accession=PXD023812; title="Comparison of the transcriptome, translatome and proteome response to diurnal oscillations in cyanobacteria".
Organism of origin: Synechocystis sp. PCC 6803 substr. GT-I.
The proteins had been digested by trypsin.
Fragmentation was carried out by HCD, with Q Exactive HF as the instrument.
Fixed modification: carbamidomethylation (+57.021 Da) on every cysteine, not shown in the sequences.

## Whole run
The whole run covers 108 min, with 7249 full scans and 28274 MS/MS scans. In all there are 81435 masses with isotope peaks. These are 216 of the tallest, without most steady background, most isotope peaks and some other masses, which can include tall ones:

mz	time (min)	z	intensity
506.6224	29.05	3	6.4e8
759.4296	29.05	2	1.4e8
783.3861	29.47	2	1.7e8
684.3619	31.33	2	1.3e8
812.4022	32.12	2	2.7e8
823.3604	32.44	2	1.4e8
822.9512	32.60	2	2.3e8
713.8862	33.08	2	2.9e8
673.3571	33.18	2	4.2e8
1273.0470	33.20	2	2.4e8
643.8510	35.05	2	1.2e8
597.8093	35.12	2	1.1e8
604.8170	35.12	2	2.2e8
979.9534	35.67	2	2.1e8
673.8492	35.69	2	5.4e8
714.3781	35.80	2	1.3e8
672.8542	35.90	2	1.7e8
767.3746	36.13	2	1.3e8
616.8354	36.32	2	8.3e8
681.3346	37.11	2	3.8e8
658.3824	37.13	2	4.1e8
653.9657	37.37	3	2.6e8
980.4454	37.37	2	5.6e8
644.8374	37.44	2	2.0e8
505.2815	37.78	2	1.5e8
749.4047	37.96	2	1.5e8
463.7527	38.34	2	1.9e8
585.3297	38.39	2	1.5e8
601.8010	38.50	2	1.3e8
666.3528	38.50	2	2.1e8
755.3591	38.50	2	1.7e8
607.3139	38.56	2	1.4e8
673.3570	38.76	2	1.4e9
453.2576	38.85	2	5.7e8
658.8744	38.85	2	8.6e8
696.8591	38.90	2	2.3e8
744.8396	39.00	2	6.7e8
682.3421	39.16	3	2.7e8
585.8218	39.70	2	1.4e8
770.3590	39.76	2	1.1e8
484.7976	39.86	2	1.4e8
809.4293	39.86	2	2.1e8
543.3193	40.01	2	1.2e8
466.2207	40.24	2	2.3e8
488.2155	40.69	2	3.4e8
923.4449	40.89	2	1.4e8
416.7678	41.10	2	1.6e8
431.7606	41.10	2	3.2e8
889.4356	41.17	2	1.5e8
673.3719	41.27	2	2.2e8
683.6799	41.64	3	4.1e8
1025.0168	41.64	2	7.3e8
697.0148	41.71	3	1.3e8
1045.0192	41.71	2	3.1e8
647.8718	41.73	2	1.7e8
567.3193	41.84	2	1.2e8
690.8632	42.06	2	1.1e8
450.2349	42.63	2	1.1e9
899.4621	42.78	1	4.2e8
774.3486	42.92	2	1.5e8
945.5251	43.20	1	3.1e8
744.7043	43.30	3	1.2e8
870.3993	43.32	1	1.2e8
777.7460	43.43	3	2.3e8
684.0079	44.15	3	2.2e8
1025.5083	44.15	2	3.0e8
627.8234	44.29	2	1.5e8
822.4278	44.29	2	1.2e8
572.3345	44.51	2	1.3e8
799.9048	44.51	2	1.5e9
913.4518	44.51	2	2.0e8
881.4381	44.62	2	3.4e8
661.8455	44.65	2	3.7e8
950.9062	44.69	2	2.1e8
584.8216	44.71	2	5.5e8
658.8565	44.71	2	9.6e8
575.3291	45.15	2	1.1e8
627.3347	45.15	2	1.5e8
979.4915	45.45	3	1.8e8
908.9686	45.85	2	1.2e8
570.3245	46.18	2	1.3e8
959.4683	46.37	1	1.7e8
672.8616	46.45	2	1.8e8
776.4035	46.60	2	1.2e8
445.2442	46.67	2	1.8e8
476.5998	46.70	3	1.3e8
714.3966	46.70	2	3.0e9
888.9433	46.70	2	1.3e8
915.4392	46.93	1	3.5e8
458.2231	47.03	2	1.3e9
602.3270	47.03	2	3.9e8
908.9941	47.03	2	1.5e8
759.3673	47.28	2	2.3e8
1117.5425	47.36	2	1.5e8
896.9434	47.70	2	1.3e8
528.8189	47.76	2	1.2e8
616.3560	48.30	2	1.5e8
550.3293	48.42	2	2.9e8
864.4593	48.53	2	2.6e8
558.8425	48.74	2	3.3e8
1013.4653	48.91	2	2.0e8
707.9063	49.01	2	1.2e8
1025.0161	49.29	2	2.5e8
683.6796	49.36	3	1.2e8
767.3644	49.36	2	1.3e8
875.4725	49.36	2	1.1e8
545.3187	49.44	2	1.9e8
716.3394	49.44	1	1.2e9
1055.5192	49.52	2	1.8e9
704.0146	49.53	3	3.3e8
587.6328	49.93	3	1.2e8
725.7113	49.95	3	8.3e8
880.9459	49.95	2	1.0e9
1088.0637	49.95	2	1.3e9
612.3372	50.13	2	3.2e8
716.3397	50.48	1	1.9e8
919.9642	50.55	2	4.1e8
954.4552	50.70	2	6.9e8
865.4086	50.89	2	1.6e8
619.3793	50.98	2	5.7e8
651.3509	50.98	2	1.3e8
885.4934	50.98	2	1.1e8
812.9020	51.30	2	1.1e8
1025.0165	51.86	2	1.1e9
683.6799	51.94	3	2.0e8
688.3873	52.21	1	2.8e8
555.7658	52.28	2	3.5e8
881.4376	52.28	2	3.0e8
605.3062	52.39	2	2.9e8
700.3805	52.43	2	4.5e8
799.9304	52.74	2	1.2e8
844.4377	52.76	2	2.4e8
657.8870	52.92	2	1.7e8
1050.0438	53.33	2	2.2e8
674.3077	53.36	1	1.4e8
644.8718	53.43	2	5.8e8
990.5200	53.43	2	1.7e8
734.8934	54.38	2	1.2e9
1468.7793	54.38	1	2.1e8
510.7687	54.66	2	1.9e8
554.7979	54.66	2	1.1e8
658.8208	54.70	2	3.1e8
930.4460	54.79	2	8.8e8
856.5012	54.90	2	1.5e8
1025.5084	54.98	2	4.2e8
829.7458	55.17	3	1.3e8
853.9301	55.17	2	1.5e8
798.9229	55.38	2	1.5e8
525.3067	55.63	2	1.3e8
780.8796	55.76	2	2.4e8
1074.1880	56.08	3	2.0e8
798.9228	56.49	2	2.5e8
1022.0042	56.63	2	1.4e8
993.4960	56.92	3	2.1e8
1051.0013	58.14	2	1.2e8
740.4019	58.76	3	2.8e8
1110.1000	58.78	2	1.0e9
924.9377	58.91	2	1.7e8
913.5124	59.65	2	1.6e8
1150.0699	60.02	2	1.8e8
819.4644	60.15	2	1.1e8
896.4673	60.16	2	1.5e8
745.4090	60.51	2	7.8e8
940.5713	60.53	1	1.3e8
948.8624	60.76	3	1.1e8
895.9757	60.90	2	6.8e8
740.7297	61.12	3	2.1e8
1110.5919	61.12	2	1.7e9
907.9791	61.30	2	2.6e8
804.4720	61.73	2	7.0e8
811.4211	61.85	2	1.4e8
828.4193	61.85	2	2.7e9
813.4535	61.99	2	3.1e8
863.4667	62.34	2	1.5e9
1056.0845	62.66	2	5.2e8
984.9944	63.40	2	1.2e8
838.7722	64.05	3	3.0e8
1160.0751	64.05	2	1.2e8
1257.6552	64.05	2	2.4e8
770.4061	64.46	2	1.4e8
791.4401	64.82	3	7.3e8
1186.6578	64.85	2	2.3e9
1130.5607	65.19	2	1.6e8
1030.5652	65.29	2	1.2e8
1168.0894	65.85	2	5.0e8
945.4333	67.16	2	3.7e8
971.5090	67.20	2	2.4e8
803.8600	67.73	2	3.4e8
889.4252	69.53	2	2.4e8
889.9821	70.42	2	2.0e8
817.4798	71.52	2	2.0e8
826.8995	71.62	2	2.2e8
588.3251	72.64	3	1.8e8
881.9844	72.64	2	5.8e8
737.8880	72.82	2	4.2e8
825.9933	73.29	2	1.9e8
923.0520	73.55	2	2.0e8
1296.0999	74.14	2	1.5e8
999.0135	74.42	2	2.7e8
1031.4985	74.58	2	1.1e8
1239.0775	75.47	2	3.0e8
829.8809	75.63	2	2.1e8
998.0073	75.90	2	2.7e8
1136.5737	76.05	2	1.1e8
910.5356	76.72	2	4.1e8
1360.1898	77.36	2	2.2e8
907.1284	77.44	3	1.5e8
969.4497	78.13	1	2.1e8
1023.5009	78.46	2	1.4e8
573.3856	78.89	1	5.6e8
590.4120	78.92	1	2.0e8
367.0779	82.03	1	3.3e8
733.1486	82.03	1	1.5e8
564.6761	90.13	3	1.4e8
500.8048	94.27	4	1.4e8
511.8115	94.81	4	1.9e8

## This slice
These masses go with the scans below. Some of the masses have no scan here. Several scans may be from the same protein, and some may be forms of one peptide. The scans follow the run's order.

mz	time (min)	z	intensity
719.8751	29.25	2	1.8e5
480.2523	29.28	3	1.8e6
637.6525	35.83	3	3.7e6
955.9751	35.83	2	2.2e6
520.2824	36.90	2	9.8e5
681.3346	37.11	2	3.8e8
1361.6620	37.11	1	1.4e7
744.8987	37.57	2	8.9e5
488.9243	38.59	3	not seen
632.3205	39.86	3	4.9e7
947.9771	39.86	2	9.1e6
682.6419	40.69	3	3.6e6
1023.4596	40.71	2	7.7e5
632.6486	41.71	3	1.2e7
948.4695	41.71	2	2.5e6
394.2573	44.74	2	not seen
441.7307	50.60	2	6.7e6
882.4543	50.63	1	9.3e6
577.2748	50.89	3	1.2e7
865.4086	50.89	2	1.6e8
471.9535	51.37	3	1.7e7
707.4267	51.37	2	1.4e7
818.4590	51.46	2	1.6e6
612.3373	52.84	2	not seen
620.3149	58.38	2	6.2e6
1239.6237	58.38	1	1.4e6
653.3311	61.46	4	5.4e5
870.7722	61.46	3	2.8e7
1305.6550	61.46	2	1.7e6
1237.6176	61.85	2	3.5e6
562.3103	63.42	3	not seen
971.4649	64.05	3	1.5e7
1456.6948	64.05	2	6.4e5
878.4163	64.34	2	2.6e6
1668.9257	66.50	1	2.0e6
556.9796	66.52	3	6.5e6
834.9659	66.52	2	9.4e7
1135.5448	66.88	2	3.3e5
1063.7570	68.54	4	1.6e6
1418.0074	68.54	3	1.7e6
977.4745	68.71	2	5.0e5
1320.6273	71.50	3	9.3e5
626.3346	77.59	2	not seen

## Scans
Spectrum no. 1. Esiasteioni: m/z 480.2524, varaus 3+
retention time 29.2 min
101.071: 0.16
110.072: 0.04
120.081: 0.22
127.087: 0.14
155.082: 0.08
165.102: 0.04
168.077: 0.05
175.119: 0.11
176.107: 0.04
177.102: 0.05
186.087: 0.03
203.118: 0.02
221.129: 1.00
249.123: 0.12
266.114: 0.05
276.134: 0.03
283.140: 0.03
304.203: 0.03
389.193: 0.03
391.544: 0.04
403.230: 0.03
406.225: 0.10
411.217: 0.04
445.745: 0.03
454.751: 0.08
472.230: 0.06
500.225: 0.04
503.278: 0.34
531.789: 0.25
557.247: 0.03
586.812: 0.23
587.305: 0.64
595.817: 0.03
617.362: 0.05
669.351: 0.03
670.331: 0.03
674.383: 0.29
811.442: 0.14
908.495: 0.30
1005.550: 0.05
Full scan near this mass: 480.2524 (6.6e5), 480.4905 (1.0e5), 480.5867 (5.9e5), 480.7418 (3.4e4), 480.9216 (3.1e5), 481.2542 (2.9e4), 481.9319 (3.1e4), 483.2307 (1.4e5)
Fragment matches:
y1 +R	175.12
y3 +VE	403.23
y5 +IT	617.36
y6 +G	674.38
y7 +H	811.44
y7(2+)	406.23
y8 +P	908.50
y8(2+)	454.75
y9 +P	1005.55
y9(2+)	503.28
y10(2+) +G	531.79
y11(2+) +Q	595.82
y12(2+) +F	669.35
b2 +TF	249.12
y8-H2O(2+)	445.75
y11-H2O(2+)	586.81
y11-NH3(2+)	587.31
a2	221.13
internal GP-CO	127.09
internal GP	155.08
internal QG	186.09
internal FQ	276.13
internal QGP	283.14
internal GPPH	389.19
Q immonium	101.07
H immonium	110.07
F immonium	120.08
Possible peptides:
* TFQGPPHGITVER: 99%
Protein: Ribulose bisphosphate carboxylase large chain (cbbL, P54205)

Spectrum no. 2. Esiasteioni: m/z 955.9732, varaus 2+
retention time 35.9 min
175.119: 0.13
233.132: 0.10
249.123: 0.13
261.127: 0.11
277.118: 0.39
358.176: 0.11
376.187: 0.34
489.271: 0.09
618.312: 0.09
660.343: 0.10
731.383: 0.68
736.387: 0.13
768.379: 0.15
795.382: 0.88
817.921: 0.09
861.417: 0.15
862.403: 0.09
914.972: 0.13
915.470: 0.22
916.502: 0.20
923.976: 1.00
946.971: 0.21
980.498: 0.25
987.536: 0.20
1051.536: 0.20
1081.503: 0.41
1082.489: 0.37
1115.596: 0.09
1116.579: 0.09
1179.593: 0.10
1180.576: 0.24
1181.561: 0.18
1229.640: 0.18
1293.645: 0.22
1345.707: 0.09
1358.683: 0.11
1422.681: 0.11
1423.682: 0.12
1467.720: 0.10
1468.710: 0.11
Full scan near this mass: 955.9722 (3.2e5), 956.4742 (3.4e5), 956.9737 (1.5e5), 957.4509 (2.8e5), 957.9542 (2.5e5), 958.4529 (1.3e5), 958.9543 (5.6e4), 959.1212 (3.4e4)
Fragment matches:
y1 +R	175.12
y7	795.38
y9 +GK	980.50
y10 +A	1051.54
y11 +Q	1179.59
y12 +N	1293.65
y13 +E	1422.68
y14(2+) +L	768.38
y15(2+) +V	817.92
b2 +EF	277.12
b3 +V	376.19
b4 +L	489.27
b5 +E	618.31
b10	1116.58
y7-CH4SO	731.38
y9-CH4SO	916.50
y10-CH4SO	987.54
y11-CH4SO	1115.60
y12-CH4SO	1229.64
y13-CH4SO	1358.68
y14-CH4SO(2+)	736.39
b3-H2O	358.18
a2	249.12
prec-CH4SO(2+)	923.98
prec-H2O(2+)	946.97
y13 M+1	1423.68
Possible peptides:
* EFVLENQAGKPGFTAM(ox)R: 98%
Protein: Ketol-acid reductoisomerase (NADP(+)) (ilvC, P29107)
Likely also present: M(ox)LGQSSLVGYSNTQAANR (2+), giving b2 261.13, y6 660.34, y8 861.42, y10 1081.50, y11 1180.58, y14 1467.72

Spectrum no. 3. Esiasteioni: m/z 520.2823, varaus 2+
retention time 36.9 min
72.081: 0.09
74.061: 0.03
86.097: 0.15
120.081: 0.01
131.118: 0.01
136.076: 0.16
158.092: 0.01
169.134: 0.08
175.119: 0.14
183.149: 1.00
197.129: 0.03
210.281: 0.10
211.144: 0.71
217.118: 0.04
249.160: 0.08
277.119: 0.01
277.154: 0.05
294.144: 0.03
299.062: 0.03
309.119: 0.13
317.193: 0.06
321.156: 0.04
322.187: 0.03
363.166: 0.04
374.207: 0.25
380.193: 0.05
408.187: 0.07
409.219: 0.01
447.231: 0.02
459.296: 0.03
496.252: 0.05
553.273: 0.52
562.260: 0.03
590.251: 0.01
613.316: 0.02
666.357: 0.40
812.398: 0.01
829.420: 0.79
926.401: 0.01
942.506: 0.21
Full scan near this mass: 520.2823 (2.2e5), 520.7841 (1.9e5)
Fragment matches:
y1 +R	175.12
y3 +AY	409.22
y4 +S	496.25
y5 +G	553.27
y6 +L	666.36
y7 +Y	829.42
y8 +L	942.51
b2 +PL	211.14
b3 +Y	374.21
y1-NH3	158.09
y2-NH3	321.16
y7-NH3	812.40
a2	183.15
internal LY-CO	249.16
internal LY	277.15
L/I immonium	86.10
Y immonium	136.08
Possible peptides:
* PLYLGSAYR: 99%
Protein: Ycf51-like protein (sll1702, P73690)

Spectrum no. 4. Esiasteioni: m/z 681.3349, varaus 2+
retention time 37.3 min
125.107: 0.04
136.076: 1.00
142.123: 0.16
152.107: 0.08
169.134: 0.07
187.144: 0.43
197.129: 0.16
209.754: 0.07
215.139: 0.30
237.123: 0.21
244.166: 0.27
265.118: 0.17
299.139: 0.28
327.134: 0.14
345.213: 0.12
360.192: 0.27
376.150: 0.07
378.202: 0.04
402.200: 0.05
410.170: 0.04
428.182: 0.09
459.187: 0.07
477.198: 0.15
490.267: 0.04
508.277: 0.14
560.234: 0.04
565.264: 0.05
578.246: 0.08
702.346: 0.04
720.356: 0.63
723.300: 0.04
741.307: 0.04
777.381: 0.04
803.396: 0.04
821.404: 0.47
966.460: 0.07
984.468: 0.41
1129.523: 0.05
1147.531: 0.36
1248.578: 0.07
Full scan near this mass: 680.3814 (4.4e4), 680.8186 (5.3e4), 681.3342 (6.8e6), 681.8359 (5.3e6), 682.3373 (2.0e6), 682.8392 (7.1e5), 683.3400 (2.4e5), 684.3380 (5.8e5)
Fragment matches:
y2 +PK	244.17
y3 +T	345.21
y4 +Y	508.28
y6 +PD	720.36
y7 +T	821.40
y8 +Y	984.47
y9 +Y	1147.53
y10 +T	1248.58
b2 +LT	215.14
b3 +Y	378.20
y4-H2O	490.27
y6-H2O	702.35
y7-H2O	803.40
y7-H2O(2+)	402.20
y8-H2O	966.46
y9-H2O	1129.52
y9-H2O(2+)	565.26
b2-H2O	197.13
b3-H2O	360.19
a2	187.14
internal TY-CO	237.12
internal TY	265.12
internal YY-CO	299.14
internal YY	327.13
internal PDY	376.15
internal TYY-H2O	410.17
internal TYY	428.18
internal YTPD	477.20
Y immonium	136.08
Possible peptides:
* LTYYTPDYTPK: 99%
Protein: Ribulose bisphosphate carboxylase large chain (cbbL, P54205)

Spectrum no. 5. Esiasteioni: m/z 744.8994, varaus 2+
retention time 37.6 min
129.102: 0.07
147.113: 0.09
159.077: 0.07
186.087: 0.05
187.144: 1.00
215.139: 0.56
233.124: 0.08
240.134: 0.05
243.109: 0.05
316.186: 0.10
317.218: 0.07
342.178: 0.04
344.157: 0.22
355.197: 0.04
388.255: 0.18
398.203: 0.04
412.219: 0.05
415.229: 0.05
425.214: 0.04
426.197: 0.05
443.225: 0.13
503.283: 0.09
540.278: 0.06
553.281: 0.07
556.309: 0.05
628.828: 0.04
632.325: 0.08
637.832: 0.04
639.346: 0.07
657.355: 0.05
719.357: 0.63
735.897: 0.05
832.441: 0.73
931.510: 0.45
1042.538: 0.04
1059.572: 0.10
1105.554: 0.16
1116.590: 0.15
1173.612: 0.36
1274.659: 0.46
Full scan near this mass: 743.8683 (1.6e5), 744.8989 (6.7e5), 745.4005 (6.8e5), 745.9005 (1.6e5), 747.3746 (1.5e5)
Fragment matches:
y1 +K	147.11
y9	1116.59
y11 +GT	1274.66
y11(2+)	637.83
b2 +TL	215.14
y1-H2O	129.10
y11-H2O(2+)	628.83
b4-H2O	355.20
a2	187.14
prec-H2O(2+)	735.90
Possible peptides:
* TLGTKENDQIEIK: 50%
Protein: Ycf51-like protein (sll1702, P73690), if the peptide is right

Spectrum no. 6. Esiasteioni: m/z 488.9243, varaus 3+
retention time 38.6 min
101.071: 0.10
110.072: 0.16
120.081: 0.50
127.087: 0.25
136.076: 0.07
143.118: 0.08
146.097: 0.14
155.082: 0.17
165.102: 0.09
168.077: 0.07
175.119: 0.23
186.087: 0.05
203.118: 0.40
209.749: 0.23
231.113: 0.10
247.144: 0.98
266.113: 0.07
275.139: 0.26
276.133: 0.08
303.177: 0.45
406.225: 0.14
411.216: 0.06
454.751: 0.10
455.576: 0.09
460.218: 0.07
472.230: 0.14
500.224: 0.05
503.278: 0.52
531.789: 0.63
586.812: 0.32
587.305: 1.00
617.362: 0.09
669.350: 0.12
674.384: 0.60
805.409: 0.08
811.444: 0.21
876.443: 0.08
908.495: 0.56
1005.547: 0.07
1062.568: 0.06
Relative to scan 1, this peptide measures about 26.02 Da heavier. The peaks in common include scan 1's y7, y7(2+), y8, y8(2+), y9, y9(2+), y10(2+) and y12(2+). Moved by the same mass: that scan's b2 to 275.14.
Fragment matches:
y1 +R	175.12
y5	617.36
y6 +G	674.38
y7 +H	811.44
y7(2+)	406.23
y8 +P	908.50
y8(2+)	454.75
y9 +P	1005.55
y9(2+)	503.28
y10 +G	1062.57
y10(2+)	531.79
y12(2+) +FQ	669.35
b2 +(+26)-TF	275.14
b4 +QG	460.22
y11-H2O(2+)	586.81
y11-NH3(2+)	587.31
a2	247.14
internal GP-CO	127.09
internal GP	155.08
internal QG	186.09
internal FQ	276.13
Q immonium	101.07
H immonium	110.07
F immonium	120.08
Possible peptides:
* (+26)-TFQGPPHGITVER: 80%
Protein: Ribulose bisphosphate carboxylase large chain (cbbL, P54205), if the peptide is right

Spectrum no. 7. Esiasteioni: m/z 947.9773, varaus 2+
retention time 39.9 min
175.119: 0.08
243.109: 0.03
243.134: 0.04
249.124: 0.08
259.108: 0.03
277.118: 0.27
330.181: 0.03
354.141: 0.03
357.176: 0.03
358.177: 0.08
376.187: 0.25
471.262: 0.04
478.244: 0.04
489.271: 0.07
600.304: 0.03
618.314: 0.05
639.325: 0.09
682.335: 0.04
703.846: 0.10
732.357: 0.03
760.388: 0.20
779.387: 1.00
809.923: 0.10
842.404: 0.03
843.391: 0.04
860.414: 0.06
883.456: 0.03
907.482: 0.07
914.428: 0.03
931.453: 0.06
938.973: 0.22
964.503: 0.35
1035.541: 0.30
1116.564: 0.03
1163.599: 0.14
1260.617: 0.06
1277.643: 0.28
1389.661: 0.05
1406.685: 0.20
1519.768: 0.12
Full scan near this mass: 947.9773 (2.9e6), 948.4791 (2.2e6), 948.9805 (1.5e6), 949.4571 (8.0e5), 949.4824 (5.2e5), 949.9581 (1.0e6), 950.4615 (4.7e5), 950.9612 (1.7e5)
Relative to scan 2, the neutral mass is about 15.99 Da lighter. Shared peaks include scan 2's b2, b3, b4, b5, b10 and y1. Shifted by that mass: scan 2's y7 to 779.39, y9 to 964.50, y10 to 1035.54, y11 to 1163.60, y12 to 1277.64.
Fragment matches:
y1 +R	175.12
y4 +TAM	478.24
y6 +GF	682.34
y7 +P	779.39
y8 +K	907.48
y9 +G	964.50
y10 +A	1035.54
y11 +Q	1163.60
y12 +N	1277.64
y12(2+)	639.33
y13 +E	1406.69
y13(2+)	703.85
y14 +L	1519.77
y14(2+)	760.39
y15(2+) +V	809.92
y16(2+) +F	883.46
b2 +EF	277.12
b3 +V	376.19
b4 +L	489.27
b5 +E	618.31
b6 +N	732.36
b7 +Q	860.41
b8 +A	931.45
b10 +GK	1116.56
y12-NH3	1260.62
y13-NH3	1389.66
b2-H2O	259.11
b3-H2O	358.18
b4-H2O	471.26
b5-H2O	600.30
b7-H2O	842.40
b7-NH3	843.39
b8-NH3	914.43
a2	249.12
prec-H2O(2+)	938.97
internal NQ	243.11
internal LE	243.13
internal LEN	357.18
Possible peptides:
* EFVLENQAGKPGFTAMR: 99%
Protein: Ketol-acid reductoisomerase (NADP(+)) (ilvC, P29107)

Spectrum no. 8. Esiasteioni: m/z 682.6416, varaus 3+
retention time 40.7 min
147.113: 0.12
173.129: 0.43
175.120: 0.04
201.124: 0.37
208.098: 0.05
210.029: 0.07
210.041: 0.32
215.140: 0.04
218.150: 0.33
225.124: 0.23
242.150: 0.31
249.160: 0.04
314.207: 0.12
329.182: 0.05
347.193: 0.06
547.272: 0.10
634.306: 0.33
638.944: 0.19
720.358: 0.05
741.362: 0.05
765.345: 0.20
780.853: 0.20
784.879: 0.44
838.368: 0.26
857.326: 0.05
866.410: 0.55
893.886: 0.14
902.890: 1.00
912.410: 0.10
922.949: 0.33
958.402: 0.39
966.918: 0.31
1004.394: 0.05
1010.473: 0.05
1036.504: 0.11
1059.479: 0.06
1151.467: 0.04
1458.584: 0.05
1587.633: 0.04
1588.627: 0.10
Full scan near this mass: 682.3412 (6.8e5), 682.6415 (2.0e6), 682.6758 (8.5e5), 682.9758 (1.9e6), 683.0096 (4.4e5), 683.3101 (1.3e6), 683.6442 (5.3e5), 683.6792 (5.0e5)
Fragment matches:
y1 +K	147.11
y2 +A	218.15
y3 +E	347.19
y5 +AE	547.27
y6 +S	634.31
y7 +M	765.35
y8 +F	912.41
y9 +F	1059.48
y13(2+)	780.85
y14(2+) +D	838.37
y15(2+) +E	902.89
y16(2+) +Q	966.92
b2 +LQ	242.15
y2-NH3	201.12
y3-H2O	329.18
y15-H2O(2+)	893.89
y16-NH3(2+)	958.40
b2-NH3	225.12
Possible peptides:
* LQEDTERDFFMSAEEAK: 99%
Protein: ATP-dependent Clp protease proteolytic subunit 2 (clpP2, Q59993)

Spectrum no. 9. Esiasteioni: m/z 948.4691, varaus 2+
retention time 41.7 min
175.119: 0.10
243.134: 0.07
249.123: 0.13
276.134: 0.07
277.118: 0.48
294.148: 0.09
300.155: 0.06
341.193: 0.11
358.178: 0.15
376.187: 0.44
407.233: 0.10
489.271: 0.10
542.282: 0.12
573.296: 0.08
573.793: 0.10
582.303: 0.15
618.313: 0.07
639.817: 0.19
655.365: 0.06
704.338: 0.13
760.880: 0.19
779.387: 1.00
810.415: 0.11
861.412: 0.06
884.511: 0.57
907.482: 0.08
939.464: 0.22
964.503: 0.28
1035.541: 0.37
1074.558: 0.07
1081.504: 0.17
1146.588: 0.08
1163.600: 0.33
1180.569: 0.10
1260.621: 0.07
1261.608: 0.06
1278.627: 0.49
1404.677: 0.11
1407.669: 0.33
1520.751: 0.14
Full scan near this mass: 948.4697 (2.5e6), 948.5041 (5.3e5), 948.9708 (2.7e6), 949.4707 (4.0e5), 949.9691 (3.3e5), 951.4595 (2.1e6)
Compared with scan 7, this peptide measures about 0.98 Da heavier. Shared peaks include that scan's b4, b5, y1, y7, y8, y9, y10 and y11. Moved by the same mass, divided by the ion's charge: that scan's y12 to 1278.63, y12(2+) to 639.82, y13 to 1407.67, y13(2+) to 704.34, y14 to 1520.75.
Fragment matches:
y1 +R	175.12
y7	779.39
y8 +K	907.48
y9 +G	964.50
y10 +A	1035.54
y11 +Q	1163.60
y11(2+)	582.30
y12 +N(deam)	1278.63
y12(2+)	639.82
y13 +E	1407.67
y13(2+)	704.34
y14 +L	1520.75
y14(2+)	760.88
y15(2+) +V	810.42
b2 +EF	277.12
b3 +V	376.19
b4 +L	489.27
b5 +E	618.31
y11-H2O(2+)	573.30
y11-NH3(2+)	573.79
y12-H2O	1260.62
y12-NH3	1261.61
b3-H2O	358.18
a2	249.12
prec-H2O(2+)	939.46
internal LE	243.13
Possible peptides:
* EFVLEN(deam)QAGKPGFTAMR: 99%
Protein: Ketol-acid reductoisomerase (NADP(+)) (ilvC, P29107)

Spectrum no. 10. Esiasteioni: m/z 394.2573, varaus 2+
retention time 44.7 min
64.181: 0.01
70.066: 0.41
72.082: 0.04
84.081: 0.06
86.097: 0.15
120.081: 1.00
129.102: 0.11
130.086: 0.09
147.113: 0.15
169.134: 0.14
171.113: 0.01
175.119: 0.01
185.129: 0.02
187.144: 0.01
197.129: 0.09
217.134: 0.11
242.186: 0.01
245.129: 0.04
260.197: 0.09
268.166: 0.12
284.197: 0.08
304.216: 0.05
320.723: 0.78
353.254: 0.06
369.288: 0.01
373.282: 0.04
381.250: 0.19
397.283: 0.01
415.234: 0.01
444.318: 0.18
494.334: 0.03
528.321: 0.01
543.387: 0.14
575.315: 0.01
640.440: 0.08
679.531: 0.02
Fragment matches:
y1 +K	147.11
y2 +I	260.20
y3 +L	373.28
y4 +A	444.32
y5 +V	543.39
y6 +P	640.44
y6(2+)	320.72
b2 +FP	245.13
b4 +VA	415.23
b5 +L	528.32
y1-H2O	129.10
y1-NH3	130.09
y2-H2O	242.19
a2	217.13
internal PV-CO	169.13
internal VA	171.11
internal AL	185.13
internal PV	197.13
internal PVA	268.17
internal VAL	284.20
internal PVAL	381.25
internal VALI	397.28
internal PVALI	494.33
P immonium	70.07
V immonium	72.08
K-NH3 immonium	84.08
L/I immonium	86.10
F immonium	120.08
Possible peptides:
* FPVALIK: 99%
Protein: Ribulose bisphosphate carboxylase large chain (cbbL, P54205)

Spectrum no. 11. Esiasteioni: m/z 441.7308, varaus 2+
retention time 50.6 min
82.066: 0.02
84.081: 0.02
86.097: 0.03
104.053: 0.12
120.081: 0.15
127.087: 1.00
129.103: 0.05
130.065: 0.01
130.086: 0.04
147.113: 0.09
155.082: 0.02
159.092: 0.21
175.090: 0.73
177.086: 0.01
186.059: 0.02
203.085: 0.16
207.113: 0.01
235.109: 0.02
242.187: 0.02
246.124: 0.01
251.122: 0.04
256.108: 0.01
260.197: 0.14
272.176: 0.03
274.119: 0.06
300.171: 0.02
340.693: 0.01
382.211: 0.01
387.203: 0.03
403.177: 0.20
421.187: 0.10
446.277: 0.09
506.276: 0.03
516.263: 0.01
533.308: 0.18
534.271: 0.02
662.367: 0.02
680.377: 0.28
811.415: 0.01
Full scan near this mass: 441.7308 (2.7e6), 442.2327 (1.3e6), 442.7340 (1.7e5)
Fragment matches:
y1 +K	147.11
y2 +L	260.20
y3 +W	446.28
y4 +S	533.31
y5 +F	680.38
y5(2+)	340.69
y6 +M	811.42
b2 +AM	203.09
y1-H2O	129.10
y1-NH3	130.09
y2-H2O	242.19
y5-H2O	662.37
a2	175.09
internal FS-CO	207.11
internal FS	235.11
internal SW-CO	246.12
internal SW-H2O	256.11
internal WL-CO	272.18
internal SW	274.12
internal WL	300.17
internal SWL	387.20
internal FSW-H2O	403.18
internal FSW	421.19
internal FSWL	534.27
K-NH3 immonium	84.08
L/I immonium	86.10
M immonium	104.05
F immonium	120.08
W immonium	159.09
Possible peptides:
* AMFSWLK: 99%
Protein: Ketol-acid reductoisomerase (NADP(+)) (ilvC, P29107)

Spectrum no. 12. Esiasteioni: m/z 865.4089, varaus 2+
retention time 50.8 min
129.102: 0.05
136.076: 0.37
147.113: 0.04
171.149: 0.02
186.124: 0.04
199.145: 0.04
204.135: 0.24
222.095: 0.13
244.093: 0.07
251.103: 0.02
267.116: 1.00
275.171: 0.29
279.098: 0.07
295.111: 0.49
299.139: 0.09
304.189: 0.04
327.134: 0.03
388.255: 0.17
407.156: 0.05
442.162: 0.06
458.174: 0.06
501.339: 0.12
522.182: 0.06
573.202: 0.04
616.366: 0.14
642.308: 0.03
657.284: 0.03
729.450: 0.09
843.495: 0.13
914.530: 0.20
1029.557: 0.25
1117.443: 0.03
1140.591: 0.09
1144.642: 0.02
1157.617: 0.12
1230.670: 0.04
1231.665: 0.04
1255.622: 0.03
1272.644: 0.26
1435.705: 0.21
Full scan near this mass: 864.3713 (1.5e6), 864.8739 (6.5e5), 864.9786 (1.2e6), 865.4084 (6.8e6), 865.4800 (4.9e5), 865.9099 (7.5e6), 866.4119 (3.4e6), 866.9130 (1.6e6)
Fragment matches:
y1 +K	147.11
y2 +G	204.14
y3 +A	275.17
y4 +L	388.26
y5 +L	501.34
y6 +D	616.37
y7 +L	729.45
y8 +N	843.50
y9 +A	914.53
y10 +D	1029.56
y11 +Q	1157.62
y12 +D	1272.64
y13 +Y	1435.71
b2 +MY	295.11
b3 +Y	458.17
b4 +D	573.20
y1-H2O	129.10
y2-H2O	186.12
y11-NH3	1140.59
y12-NH3	1255.62
a2	267.12
internal DQ	244.09
internal YD-CO	251.10
internal YD	279.10
internal YY-CO	299.14
internal YY	327.13
internal YDQ	407.16
internal YYD	442.16
internal YDQD	522.18
Y immonium	136.08
Possible peptides:
* MYYDQDANLDLLAGK: 99%
Protein: Ketol-acid reductoisomerase (NADP(+)) (ilvC, P29107)

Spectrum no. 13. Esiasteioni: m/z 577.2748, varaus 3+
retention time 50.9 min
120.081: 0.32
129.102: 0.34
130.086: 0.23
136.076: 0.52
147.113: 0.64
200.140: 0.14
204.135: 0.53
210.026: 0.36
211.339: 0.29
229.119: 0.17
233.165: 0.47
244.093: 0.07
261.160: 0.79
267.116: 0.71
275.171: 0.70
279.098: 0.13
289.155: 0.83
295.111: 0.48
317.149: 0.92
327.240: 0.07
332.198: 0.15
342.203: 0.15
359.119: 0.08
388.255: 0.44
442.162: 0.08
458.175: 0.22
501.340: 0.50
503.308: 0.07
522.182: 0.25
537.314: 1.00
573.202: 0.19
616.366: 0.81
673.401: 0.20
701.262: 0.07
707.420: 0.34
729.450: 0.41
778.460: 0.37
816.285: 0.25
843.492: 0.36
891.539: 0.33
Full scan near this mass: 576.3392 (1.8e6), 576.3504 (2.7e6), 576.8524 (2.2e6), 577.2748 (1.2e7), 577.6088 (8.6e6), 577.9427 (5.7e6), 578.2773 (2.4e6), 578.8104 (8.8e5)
The same neutral mass as scan 12, in a different charge state and at about the same time. Recurring here: scan 12's y1, y2, y3, y4, y5, y6, y7 and y8.
Fragment matches:
y1 +K	147.11
y2 +G	204.14
y3 +A	275.17
y4 +L	388.26
y5 +L	501.34
y6 +D	616.37
y7 +L	729.45
y8 +N	843.49
b2 +MY	295.11
b3 +Y	458.18
b4 +D	573.20
b5 +Q	701.26
b6 +D	816.29
y1-H2O	129.10
y1-NH3	130.09
a2	267.12
internal LD	229.12
internal DQ	244.09
internal YD	279.10
internal LDL	342.20
internal DQD	359.12
internal YYD	442.16
internal YDQD	522.18
Y immonium	136.08
Possible peptides:
* MYYDQDANLDLLAGK: 99%
Protein: Ketol-acid reductoisomerase (NADP(+)) (ilvC, P29107)

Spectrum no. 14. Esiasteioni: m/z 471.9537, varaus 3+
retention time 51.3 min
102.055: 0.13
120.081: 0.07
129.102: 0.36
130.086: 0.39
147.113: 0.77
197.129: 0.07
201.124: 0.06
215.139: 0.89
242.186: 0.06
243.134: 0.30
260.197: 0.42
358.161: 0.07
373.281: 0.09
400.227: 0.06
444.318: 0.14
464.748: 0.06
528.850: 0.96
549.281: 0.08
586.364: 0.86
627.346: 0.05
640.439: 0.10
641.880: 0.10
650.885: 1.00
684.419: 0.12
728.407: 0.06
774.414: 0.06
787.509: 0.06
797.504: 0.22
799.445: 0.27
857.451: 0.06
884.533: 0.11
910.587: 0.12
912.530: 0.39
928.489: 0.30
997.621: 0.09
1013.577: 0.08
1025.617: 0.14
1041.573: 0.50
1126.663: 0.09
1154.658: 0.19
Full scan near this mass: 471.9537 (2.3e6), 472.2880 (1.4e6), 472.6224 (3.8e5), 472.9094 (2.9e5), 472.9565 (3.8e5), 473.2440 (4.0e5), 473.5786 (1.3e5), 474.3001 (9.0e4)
Compared with scan 10, the neutral mass is about 626.34 Da heavier. Shared peaks include that scan's y1, y2, y3, y4 and y6. Moved by the same mass: that scan's b4 to 1041.57 (b9 here), b5 to 1154.66 (b10 here).
Fragment matches:
y1 +K	147.11
y2 +I	260.20
y3 +L	373.28
y4 +A	444.32
y6 +PV	640.44
y7 +F	787.51
y9(2+) +IR	528.85
y10(2+) +D	586.36
y11(2+) +E	650.89
b2 +LE	243.13
b3 +D	358.16
b5 +IR	627.35
b6 +F	774.41
b9 +PVA	1041.57
b10 +L	1154.66
y1-H2O	129.10
y1-NH3	130.09
y2-H2O	242.19
y11-H2O(2+)	641.88
a2	215.14
a9	1013.58
a10	1126.66
internal PV	197.13
E immonium	102.06
F immonium	120.08
Possible peptides:
* LEDIRFPVALIK: 99%
Protein: Ribulose bisphosphate carboxylase large chain (cbbL, P54205)

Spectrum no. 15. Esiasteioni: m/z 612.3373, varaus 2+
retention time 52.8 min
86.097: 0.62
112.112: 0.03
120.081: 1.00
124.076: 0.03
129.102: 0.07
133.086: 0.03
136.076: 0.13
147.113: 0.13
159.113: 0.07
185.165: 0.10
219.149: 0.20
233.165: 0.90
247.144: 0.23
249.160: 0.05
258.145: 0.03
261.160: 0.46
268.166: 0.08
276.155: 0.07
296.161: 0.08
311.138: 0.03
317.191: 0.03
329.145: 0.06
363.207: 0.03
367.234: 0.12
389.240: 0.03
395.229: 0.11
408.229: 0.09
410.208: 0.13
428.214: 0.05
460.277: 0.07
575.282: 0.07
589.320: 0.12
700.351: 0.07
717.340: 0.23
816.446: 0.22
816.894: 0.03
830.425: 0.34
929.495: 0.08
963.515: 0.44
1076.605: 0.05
Fragment matches:
y1 +K	147.11
y2 +E	276.16
y3 +I	389.24
y4 +A	460.28
y5 +E	589.32
y7 +VQ	816.45
y8 +F	963.52
y9 +L	1076.61
b2 +FL	261.16
b3 +F	408.23
y1-H2O	129.10
y2-H2O	258.15
y6-NH3	700.35
a2	233.17
internal FV-CO	219.15
internal FV	247.14
internal QEA	329.15
internal VQEA	428.21
L/I immonium	86.10
F immonium	120.08
Possible peptides:
* FLFVQEAIEK: 99%
Protein: Ribulose bisphosphate carboxylase large chain (cbbL, P54205)

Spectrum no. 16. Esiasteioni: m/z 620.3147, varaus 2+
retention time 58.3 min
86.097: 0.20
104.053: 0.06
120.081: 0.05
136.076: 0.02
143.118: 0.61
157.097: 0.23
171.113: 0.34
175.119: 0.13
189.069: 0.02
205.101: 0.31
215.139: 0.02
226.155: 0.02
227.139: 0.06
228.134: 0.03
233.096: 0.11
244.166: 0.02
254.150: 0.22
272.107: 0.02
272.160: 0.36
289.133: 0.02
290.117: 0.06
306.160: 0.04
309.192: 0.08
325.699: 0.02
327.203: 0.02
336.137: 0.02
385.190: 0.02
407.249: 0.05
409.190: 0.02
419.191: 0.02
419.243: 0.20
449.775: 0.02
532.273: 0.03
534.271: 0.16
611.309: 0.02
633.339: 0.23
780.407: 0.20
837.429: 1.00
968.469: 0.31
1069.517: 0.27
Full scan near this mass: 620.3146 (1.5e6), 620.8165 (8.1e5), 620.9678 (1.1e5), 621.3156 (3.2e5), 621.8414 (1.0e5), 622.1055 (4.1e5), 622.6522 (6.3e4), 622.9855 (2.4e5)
Fragment matches:
y1 +R	175.12
y2 +M	306.16
y3 +L	419.24
y4 +D	534.27
y5 +V	633.34
y6 +F	780.41
y7 +G	837.43
y8 +M	968.47
y9 +T	1069.52
b2 +GI	171.11
b3 +T	272.16
y2-NH3	289.13
b3-H2O	254.15
b4-H2O	385.19
a2	143.12
a3	244.17
prec-H2O(2+)	611.31
internal MG	189.07
internal TM-CO	205.10
internal IT	215.14
internal TM	233.10
internal TMG-H2O	272.11
internal TMG	290.12
internal MGF	336.14
internal GFVD	419.19
L/I immonium	86.10
M immonium	104.05
F immonium	120.08
Possible peptides:
* GITMGFVDLMR: 99%
Protein: Ribulose bisphosphate carboxylase large chain (cbbL, P54205)

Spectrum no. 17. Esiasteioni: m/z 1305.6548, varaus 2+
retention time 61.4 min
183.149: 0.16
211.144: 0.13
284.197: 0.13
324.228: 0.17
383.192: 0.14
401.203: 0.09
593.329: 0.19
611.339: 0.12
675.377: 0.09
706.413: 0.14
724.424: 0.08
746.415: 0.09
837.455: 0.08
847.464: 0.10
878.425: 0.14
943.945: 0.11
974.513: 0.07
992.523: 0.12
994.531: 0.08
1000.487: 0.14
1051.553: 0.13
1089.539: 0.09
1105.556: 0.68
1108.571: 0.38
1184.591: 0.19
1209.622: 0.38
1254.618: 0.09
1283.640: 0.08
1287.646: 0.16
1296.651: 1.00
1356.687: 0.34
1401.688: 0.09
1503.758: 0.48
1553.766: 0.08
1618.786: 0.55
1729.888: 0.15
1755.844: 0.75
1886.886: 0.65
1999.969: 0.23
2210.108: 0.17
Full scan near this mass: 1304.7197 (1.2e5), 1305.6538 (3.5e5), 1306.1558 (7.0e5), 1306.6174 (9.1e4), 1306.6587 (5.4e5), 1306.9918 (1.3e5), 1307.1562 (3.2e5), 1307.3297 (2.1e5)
Fragment matches:
y6	675.38
y7 +A	746.42
y8 +T	847.46
y9 +F	994.53
y10 +G	1051.55
y11 +G	1108.57
y12 +T	1209.62
y13 +F	1356.69
y14 +F	1503.76
y15 +D	1618.79
y16 +H	1755.84
y16(2+)	878.43
y17 +M	1886.89
y17(2+)	943.95
y18 +I	1999.97
y18(2+)	1000.49
y20 +PI	2210.11
y20(2+)	1105.56
y22(2+) +GT	1184.59
b4	401.20
b6 +PI	611.34
b7 +I	724.42
b9 +MH	992.52
b11 +DF	1254.62
b12 +F	1401.69
b4-H2O	383.19
b6-H2O	593.33
b7-H2O	706.41
b8-H2O	837.46
b9-H2O	974.51
b10-H2O	1089.54
prec-H2O(2+)	1296.65
internal PI-CO	183.15
internal PI	211.14
internal PII	324.23
Possible peptides:
* EIGTPIIMHDFFTGGFTANTTLAR: 99%
Protein: Ribulose bisphosphate carboxylase large chain (cbbL, P54205)

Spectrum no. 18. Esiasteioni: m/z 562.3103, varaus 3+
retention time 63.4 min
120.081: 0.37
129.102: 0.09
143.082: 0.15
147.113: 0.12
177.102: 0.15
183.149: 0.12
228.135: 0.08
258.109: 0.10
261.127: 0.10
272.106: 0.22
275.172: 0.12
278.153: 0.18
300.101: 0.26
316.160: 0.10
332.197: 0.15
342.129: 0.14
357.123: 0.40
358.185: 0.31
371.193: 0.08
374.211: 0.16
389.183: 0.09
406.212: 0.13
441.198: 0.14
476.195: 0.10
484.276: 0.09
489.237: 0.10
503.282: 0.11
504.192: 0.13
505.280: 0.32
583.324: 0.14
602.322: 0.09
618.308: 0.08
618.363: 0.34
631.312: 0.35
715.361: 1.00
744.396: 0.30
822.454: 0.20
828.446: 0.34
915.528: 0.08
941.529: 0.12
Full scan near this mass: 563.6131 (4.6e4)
Fragment matches:
y1 +K	147.11
y2 +Q	275.17
y4 +EV	503.28
y5 +D	618.31
y6 +P	715.36
y6(2+)	358.19
y7 +L	828.45
y8 +L	941.53
b2 +AA	143.08
b3 +D	258.11
b4 +L	371.19
b5 +I	484.28
b6 +M(ox)	631.31
b7 +I	744.40
y1-H2O	129.10
y7-NH3(2+)	406.21
internal VQ	228.14
internal IM(ox)	261.13
internal PDE	342.13
internal LIM(ox)	374.21
internal PDEV	441.20
internal DLIM(ox)	489.24
Possible peptides:
* AADLIM(ox)ILLPDEVQK: 99%
Protein: Ketol-acid reductoisomerase (NADP(+)) (ilvC, P29107)

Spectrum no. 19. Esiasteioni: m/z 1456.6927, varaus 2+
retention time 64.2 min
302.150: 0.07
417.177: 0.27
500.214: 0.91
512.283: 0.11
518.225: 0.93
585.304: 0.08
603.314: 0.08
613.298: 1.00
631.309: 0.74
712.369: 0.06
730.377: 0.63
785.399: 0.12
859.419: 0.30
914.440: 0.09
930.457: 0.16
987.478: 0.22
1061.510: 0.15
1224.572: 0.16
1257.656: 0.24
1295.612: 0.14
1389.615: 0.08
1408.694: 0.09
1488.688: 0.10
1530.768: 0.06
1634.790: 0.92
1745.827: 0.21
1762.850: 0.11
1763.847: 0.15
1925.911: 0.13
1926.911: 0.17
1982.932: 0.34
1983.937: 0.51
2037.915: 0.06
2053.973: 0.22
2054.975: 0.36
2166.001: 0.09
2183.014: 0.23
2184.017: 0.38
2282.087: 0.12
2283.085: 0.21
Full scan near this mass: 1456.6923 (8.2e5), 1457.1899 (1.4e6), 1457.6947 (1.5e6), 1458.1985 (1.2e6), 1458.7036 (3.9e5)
Fragment matches:
y4	512.28
y6 +CL	785.40
y7 +E	914.44
y8 +F	1061.51
y9 +Y	1224.57
y10 +A	1295.61
y11 +L	1408.69
y13 +PE	1634.79
y14 +Q	1762.85
y15 +Y	1925.91
y16 +G	1982.93
y17 +A	2053.97
y18 +E	2183.01
y19 +V	2282.09
b3 +(+26)-AGF	302.15
b4 +D	417.18
b5 +T	518.23
b6 +L	631.31
b7 +V	730.38
b8 +E	859.42
b9 +A	930.46
b10 +G	987.48
y14-NH3	1745.83
y18-NH3	2166.00
b5-H2O	500.21
b6-H2O	613.30
b7-H2O	712.37
a6	603.31
y14 M+1	1763.85
y15 M+1	1926.91
y16 M+1	1983.94
y17 M+1	2054.98
y18 M+1	2184.02
y19 M+1	2283.09
Possible peptides:
* (+26)-AGFDTLVEAGYQPELAYFECLHEVK: 90%
Protein: Ketol-acid reductoisomerase (NADP(+)) (ilvC, P29107)

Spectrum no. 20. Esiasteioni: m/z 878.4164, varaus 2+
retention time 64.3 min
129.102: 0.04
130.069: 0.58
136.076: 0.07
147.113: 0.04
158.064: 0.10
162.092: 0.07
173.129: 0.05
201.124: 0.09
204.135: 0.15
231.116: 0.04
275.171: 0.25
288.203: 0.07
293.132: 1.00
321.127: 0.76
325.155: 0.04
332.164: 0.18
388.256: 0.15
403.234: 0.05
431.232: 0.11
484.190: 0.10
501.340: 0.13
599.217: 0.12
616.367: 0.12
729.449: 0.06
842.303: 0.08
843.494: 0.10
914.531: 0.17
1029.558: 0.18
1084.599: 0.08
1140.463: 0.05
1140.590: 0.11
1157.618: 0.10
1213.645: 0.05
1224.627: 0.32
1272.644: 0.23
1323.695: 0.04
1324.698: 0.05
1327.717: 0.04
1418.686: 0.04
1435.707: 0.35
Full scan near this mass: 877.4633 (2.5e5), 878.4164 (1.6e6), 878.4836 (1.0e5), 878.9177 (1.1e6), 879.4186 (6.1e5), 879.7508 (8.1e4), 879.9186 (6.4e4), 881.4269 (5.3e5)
Relative to scan 12, the neutral mass is about 26.01 Da heavier. The peaks in common include that scan's y6, y7, y8, y9, y10, y11, y12 and y13. Moved by the same mass: scan 12's b2 to 321.13, b3 to 484.19, b4 to 599.22.
Fragment matches:
y1 +K	147.11
y2 +G	204.14
y3 +A	275.17
y4 +L	388.26
y5 +L	501.34
y6 +D	616.37
y7 +L	729.45
y8 +N	843.49
y9 +A	914.53
y10 +D	1029.56
y11 +Q	1157.62
y12 +D	1272.64
y13 +Y	1435.71
b1 +(+26)-M	158.06
b2 +Y	321.13
b3 +Y	484.19
b4 +D	599.22
b6 +QD	842.30
b9 +ANL	1140.46
y1-H2O	129.10
y11-NH3	1140.59
y13-NH3	1418.69
a1	130.07
a2	293.13
Y immonium	136.08
Possible peptides:
* (+26)-MYYDQDANLDLLAGK: 80%
Protein: Ketol-acid reductoisomerase (NADP(+)) (ilvC, P29107), if the peptide is right

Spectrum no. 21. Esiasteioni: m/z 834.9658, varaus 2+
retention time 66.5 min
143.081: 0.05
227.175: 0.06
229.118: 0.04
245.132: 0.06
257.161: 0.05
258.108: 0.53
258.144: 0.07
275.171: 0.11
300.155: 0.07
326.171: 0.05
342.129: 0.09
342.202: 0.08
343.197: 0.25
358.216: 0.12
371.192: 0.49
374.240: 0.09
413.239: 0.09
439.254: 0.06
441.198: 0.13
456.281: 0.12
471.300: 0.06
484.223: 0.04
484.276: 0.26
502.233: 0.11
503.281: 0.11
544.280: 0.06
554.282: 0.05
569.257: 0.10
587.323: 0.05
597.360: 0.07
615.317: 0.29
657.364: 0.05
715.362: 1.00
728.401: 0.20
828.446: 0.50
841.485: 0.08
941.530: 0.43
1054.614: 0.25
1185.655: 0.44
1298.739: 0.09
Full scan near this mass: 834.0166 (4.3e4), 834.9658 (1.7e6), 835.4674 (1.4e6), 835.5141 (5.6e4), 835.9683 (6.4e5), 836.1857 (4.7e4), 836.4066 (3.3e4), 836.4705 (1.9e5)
Against scan 18, the neutral mass is about 15.99 Da lighter. The peaks in common include scan 18's b3, b4, b5, y2, y4, y6, y7 and y8. Moved by the same mass: that scan's b6 to 615.32, b7 to 728.40.
Fragment matches:
y2 +QK	275.17
y3 +V	374.24
y4 +E	503.28
y6 +PD	715.36
y7 +L	828.45
y8 +L	941.53
y9 +I	1054.61
y10 +M	1185.66
y11 +I	1298.74
b2 +AA	143.08
b3 +D	258.11
b4 +L	371.19
b5 +I	484.28
b6 +M	615.32
b7 +I	728.40
b8 +L	841.49
y2-H2O	257.16
y2-NH3	258.14
a4	343.20
a5	456.28
a6	587.32
internal LI	227.18
internal DL	229.12
internal IM	245.13
internal ADL	300.16
internal LPD	326.17
internal PDE	342.13
internal DLI	342.20
internal LIM	358.22
internal ADLI	413.24
internal LLPD	439.25
internal PDEV	441.20
internal LIMI	471.30
internal PDEVQ	569.26
Possible peptides:
* AADLIMILLPDEVQK: 99%
Protein: Ketol-acid reductoisomerase (NADP(+)) (ilvC, P29107)

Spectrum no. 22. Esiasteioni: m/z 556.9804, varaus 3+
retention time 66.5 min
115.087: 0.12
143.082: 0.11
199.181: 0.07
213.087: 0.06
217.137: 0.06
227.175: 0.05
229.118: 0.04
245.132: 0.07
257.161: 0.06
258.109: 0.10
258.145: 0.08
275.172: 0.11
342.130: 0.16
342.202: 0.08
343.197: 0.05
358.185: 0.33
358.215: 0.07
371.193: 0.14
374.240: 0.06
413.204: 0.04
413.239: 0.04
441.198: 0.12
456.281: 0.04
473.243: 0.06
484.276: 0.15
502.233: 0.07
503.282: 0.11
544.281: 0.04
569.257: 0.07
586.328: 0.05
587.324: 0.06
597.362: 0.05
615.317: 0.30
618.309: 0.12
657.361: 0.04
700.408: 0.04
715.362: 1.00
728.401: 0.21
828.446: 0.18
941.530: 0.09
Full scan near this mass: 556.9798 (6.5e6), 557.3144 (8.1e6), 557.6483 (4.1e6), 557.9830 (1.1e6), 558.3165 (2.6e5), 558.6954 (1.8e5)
Same neutral mass as scan 21, in a different charge state and at about the same time. Recurring here: that scan's b6, b7, y2, y3, y4, y6, y7 and y8.
Fragment matches:
y2 +QK	275.17
y3 +V	374.24
y4 +E	503.28
y5 +D	618.31
y6 +P	715.36
y6(2+)	358.19
y7 +L	828.45
y8 +L	941.53
b2 +AA	143.08
b3 +D	258.11
b4 +L	371.19
b5 +I	484.28
b6 +M	615.32
b7 +I	728.40
y2-H2O	257.16
y2-NH3	258.15
a2	115.09
a4	343.20
a5	456.28
a6	587.32
a7	700.41
internal LI-CO	199.18
internal PD	213.09
internal IM-CO	217.14
internal LI	227.18
internal DL	229.12
internal IM	245.13
internal PDE	342.13
internal DLI	342.20
internal LIM	358.22
internal ADLI	413.24
internal PDEV	441.20
internal DLIM	473.24
internal PDEVQ	569.26
Possible peptides:
* AADLIMILLPDEVQK: 99%
Protein: Ketol-acid reductoisomerase (NADP(+)) (ilvC, P29107)

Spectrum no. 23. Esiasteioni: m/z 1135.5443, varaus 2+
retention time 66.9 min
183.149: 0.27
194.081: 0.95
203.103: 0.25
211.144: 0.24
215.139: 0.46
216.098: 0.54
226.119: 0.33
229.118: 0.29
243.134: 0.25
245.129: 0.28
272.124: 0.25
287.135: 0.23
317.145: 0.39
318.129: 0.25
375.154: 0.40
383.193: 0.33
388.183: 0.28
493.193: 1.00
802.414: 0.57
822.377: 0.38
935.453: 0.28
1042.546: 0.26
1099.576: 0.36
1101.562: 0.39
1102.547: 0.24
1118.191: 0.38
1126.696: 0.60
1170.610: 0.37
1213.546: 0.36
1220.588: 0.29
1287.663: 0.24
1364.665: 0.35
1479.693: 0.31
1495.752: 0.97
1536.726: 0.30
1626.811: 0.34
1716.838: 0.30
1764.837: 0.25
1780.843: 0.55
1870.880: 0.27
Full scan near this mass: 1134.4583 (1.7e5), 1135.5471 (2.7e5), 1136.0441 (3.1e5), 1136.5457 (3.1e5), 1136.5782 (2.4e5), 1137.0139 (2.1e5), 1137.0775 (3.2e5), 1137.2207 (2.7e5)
Fragment matches:
y17(2+)	935.45
b2 +EI	243.13
y2-H2O	203.10
y3-H2O	317.15
y3-NH3	318.13
y4-H2O	388.18
b4-H2O	383.19
a2	215.14
Possible peptides:
* EIGTPIIMHDFFTGGFTANTT: 60%
Protein: Ribulose bisphosphate carboxylase large chain (cbbL, P54205), if the peptide is right

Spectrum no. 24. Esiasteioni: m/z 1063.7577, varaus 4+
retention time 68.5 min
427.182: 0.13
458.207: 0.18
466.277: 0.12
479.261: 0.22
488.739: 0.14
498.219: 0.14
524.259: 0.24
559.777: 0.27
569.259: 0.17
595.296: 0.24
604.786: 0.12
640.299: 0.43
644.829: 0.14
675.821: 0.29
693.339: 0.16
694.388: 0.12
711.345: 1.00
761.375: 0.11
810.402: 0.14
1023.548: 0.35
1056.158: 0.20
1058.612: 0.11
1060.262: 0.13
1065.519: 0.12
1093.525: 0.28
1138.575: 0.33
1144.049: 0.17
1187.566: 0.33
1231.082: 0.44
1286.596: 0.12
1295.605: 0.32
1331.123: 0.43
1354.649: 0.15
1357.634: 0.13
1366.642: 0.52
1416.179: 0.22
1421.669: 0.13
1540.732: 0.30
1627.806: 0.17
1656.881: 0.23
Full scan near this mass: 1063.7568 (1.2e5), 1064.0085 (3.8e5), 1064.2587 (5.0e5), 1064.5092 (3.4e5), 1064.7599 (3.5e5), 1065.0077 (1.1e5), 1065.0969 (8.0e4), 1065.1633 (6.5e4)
Fragment matches:
y3 +RYK	466.28
y5 +LD	694.39
y8 +LTD	1023.55
y9 +N(deam)	1138.58
y11 +TD	1354.65
y12 +W	1540.73
y18(2+)	1093.53
y19(2+) +T	1144.05
y20(2+) +S	1187.57
y21(2+) +S	1231.08
y22(2+) +E	1295.61
y23(2+) +A	1331.12
y24(2+) +A	1366.64
y25(2+) +V	1416.18
b4	458.21
b7 +PGV	711.35
b15	1421.67
y22-H2O(2+)	1286.60
y24-H2O(2+)	1357.63
b7-H2O	693.34
internal PAEE	427.18
internal PQPGV	479.26
internal PAEEA	498.22
internal PAEEAA	569.26
Possible peptides:
* MTPQPGVPAEEAAAAVAAESSTGTWTTVWTDN(deam)LTDLDRYK: 85%
Protein: Ribulose bisphosphate carboxylase large chain (cbbL, P54205)

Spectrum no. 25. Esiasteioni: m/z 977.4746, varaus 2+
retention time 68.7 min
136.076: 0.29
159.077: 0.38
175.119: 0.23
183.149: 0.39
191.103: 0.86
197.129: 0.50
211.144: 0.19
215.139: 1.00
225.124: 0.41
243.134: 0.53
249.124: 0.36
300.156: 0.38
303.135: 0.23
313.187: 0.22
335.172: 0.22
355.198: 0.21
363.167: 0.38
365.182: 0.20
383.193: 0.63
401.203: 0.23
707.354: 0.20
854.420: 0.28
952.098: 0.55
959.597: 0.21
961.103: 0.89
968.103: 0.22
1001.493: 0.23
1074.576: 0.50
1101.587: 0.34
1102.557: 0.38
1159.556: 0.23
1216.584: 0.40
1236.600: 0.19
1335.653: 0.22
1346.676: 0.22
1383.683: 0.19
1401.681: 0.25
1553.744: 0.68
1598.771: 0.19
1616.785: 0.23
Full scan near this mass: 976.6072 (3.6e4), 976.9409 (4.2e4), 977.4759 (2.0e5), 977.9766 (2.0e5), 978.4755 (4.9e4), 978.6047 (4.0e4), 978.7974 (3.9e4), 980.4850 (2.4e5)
Against scan 17, the neutral mass is about 656.36 Da lighter. Recurring here: that scan's b4 and b12. Shifted by that mass: that scan's y8 to 191.10 (y2 here), y20 to 1553.74 (y14 here).
Fragment matches:
y2 +TA	191.10
y14	1553.74
b2 +EI	243.13
b3 +G	300.16
b4 +T	401.20
b12	1401.68
b15 +TGG	1616.79
b2-H2O	225.12
b4-H2O	383.19
b11-H2O	1236.60
b12-H2O	1383.68
b15-H2O	1598.77
a2	215.14
internal GT	159.08
internal PI-CO	183.15
internal PI	211.14
internal FT	249.12
internal FTGG	363.17
internal PIIMHD	707.35
Possible peptides:
* EIGTPIIMHDFFTGGFTA: 90%
Protein: Ribulose bisphosphate carboxylase large chain (cbbL, P54205)

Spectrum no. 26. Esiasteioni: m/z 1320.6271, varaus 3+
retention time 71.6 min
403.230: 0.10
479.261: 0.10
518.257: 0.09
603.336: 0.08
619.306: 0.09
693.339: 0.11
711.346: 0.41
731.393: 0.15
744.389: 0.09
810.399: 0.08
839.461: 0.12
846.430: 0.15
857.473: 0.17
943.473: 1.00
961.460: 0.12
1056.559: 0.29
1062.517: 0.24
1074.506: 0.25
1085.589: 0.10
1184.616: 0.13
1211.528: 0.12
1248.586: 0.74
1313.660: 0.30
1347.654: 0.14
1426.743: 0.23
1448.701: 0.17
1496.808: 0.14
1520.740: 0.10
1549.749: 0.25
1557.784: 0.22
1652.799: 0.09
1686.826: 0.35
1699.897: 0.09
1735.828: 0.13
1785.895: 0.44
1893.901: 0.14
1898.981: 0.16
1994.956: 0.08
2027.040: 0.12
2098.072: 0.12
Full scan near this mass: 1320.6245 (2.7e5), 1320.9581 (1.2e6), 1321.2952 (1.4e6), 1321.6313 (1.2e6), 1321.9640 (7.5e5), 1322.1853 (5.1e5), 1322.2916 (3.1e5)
Relative to scan 24, this peptide measures about 292.14 Da lighter. The peaks in common include that scan's b7. Shifted by that mass: that scan's y9 to 846.43 (y7 here), y12 to 1248.59 (y10 here).
Fragment matches:
y3 +LDR	403.23
y4 +D	518.26
y5 +T	619.31
y7 +NL	846.43
y8 +D	961.46
y10 +WT	1248.59
y11 +V	1347.65
y12 +T	1448.70
y13 +T	1549.75
y14 +W	1735.83
y16 +GT	1893.90
y17 +T	1994.96
b7	711.35
b16	1520.74
b7-H2O	693.34
internal PQPGV	479.26
Possible peptides:
* MTPQPGVPAEEAAAAVAAESSTGTWTTVWTDNLTDLDR: 90%
Protein: Ribulose bisphosphate carboxylase large chain (cbbL, P54205)

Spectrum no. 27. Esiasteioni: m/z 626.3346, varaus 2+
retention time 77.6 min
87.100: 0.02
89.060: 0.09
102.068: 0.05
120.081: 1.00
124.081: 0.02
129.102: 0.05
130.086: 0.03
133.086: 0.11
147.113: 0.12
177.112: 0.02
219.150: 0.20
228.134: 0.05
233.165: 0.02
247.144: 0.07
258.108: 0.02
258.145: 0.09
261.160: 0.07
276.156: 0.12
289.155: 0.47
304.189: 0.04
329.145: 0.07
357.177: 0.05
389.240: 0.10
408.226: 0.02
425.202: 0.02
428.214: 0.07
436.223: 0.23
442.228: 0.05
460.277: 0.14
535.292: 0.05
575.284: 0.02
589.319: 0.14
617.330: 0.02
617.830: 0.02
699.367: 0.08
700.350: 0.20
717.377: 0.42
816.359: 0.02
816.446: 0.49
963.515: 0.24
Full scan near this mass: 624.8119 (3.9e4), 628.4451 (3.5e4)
Compared with scan 15, the neutral mass is about 27.99 Da heavier. The peaks in common include scan 15's y1, y2, y3, y4, y5, y7 and y8. Moved by the same mass: that scan's b2 to 289.16, b3 to 436.22.
Fragment matches:
y1 +K	147.11
y2 +E	276.16
y3 +I	389.24
y4 +A	460.28
y5 +E	589.32
y6 +Q	717.38
y7 +V	816.45
y8 +F	963.52
b2 +(fo)-FL	289.16
b3 +F	436.22
b4 +V	535.29
y1-H2O	129.10
y1-NH3	130.09
y2-H2O	258.15
y6-H2O	699.37
y6-NH3	700.35
a2	261.16
a3	408.23
prec-H2O(2+)	617.33
internal FV-CO	219.15
internal VQ	228.13
internal FV	247.14
internal QE	258.11
internal QEA	329.15
internal VQE	357.18
internal VQEA	428.21
internal QEAI	442.23
F immonium	120.08
prec-H2O(2+) M+1	617.83
Possible peptides:
* (fo)-FLFVQEAIEK: 85%
Protein: Ribulose bisphosphate carboxylase large chain (cbbL, P54205)

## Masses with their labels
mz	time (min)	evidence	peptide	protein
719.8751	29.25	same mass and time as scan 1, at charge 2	TFQGPPHGITVER	cbbL
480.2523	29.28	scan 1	TFQGPPHGITVER	cbbL
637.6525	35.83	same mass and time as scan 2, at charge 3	EFVLENQAGKPGFTAM(ox)R	ilvC
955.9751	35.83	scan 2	EFVLENQAGKPGFTAM(ox)R	ilvC
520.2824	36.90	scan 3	PLYLGSAYR	sll1702
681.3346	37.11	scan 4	LTYYTPDYTPK	cbbL
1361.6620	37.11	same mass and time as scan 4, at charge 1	LTYYTPDYTPK	cbbL
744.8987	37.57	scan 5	TLGTKENDQIEIK (only a guess)	sll1702, if the peptide is right
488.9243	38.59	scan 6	(+26)-TFQGPPHGITVER (uncertain)	cbbL, if the peptide is right
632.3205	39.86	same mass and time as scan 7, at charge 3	EFVLENQAGKPGFTAMR	ilvC
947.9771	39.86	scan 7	EFVLENQAGKPGFTAMR	ilvC
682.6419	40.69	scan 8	LQEDTERDFFMSAEEAK	clpP2
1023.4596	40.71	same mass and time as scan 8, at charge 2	LQEDTERDFFMSAEEAK	clpP2
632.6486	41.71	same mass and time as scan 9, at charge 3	EFVLEN(deam)QAGKPGFTAMR	ilvC
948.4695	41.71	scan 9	EFVLEN(deam)QAGKPGFTAMR	ilvC
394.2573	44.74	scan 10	FPVALIK	cbbL
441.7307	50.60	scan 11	AMFSWLK	ilvC
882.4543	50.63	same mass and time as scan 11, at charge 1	AMFSWLK	ilvC
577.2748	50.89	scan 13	MYYDQDANLDLLAGK	ilvC
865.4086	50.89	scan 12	MYYDQDANLDLLAGK	ilvC
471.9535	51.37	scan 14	LEDIRFPVALIK	cbbL
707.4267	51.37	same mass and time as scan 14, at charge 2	LEDIRFPVALIK	cbbL
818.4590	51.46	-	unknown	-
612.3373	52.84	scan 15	FLFVQEAIEK	cbbL
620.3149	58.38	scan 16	GITMGFVDLMR	cbbL
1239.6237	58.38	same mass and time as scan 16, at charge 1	GITMGFVDLMR	cbbL
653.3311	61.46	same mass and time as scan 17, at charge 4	EIGTPIIMHDFFTGGFTANTTLAR	cbbL
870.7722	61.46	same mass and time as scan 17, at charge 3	EIGTPIIMHDFFTGGFTANTTLAR	cbbL
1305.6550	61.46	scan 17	EIGTPIIMHDFFTGGFTANTTLAR	cbbL
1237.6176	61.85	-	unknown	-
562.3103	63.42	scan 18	AADLIM(ox)ILLPDEVQK	ilvC
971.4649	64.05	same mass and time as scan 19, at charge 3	(+26)-AGFDTLVEAGYQPELAYFECLHEVK	ilvC
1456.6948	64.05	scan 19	(+26)-AGFDTLVEAGYQPELAYFECLHEVK	ilvC
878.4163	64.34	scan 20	(+26)-MYYDQDANLDLLAGK (uncertain)	ilvC, if the peptide is right
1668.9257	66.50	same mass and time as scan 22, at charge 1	AADLIMILLPDEVQK	ilvC
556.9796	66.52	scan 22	AADLIMILLPDEVQK	ilvC
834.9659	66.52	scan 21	AADLIMILLPDEVQK	ilvC
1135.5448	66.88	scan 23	EIGTPIIMHDFFTGGFTANTT (uncertain)	cbbL, if the peptide is right
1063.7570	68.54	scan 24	MTPQPGVPAEEAAAAVAAESSTGTWTTVWTDN(deam)LTDLDRYK	cbbL
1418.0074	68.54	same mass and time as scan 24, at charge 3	MTPQPGVPAEEAAAAVAAESSTGTWTTVWTDN(deam)LTDLDRYK	cbbL
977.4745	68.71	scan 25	EIGTPIIMHDFFTGGFTA	cbbL
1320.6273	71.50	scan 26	MTPQPGVPAEEAAAAVAAESSTGTWTTVWTDNLTDLDR	cbbL
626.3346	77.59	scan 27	(fo)-FLFVQEAIEK	cbbL

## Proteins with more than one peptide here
- Scans 1, 4, 10, 14, 15, 16, 17, 24, 25, 26 and 27: 10 peptides of Ribulose bisphosphate carboxylase large chain (cbbL, P54205). These scans cover residues 17-27, 37-76, 130-154, 213-222, 254-277 and 335-345 of its 470 residues. Scans 6 and 23 may belong here too.
- Scans 2, 7, 9, 11, 12, 13, 18, 19, 21 and 22: 5 peptides of Ketol-acid reductoisomerase (NADP(+)) (ilvC, P29107). These scans cover residues 4-18, 73-87, 209-233, 290-306 and 323-329 of its 331 residues. Scan 20 may belong here too.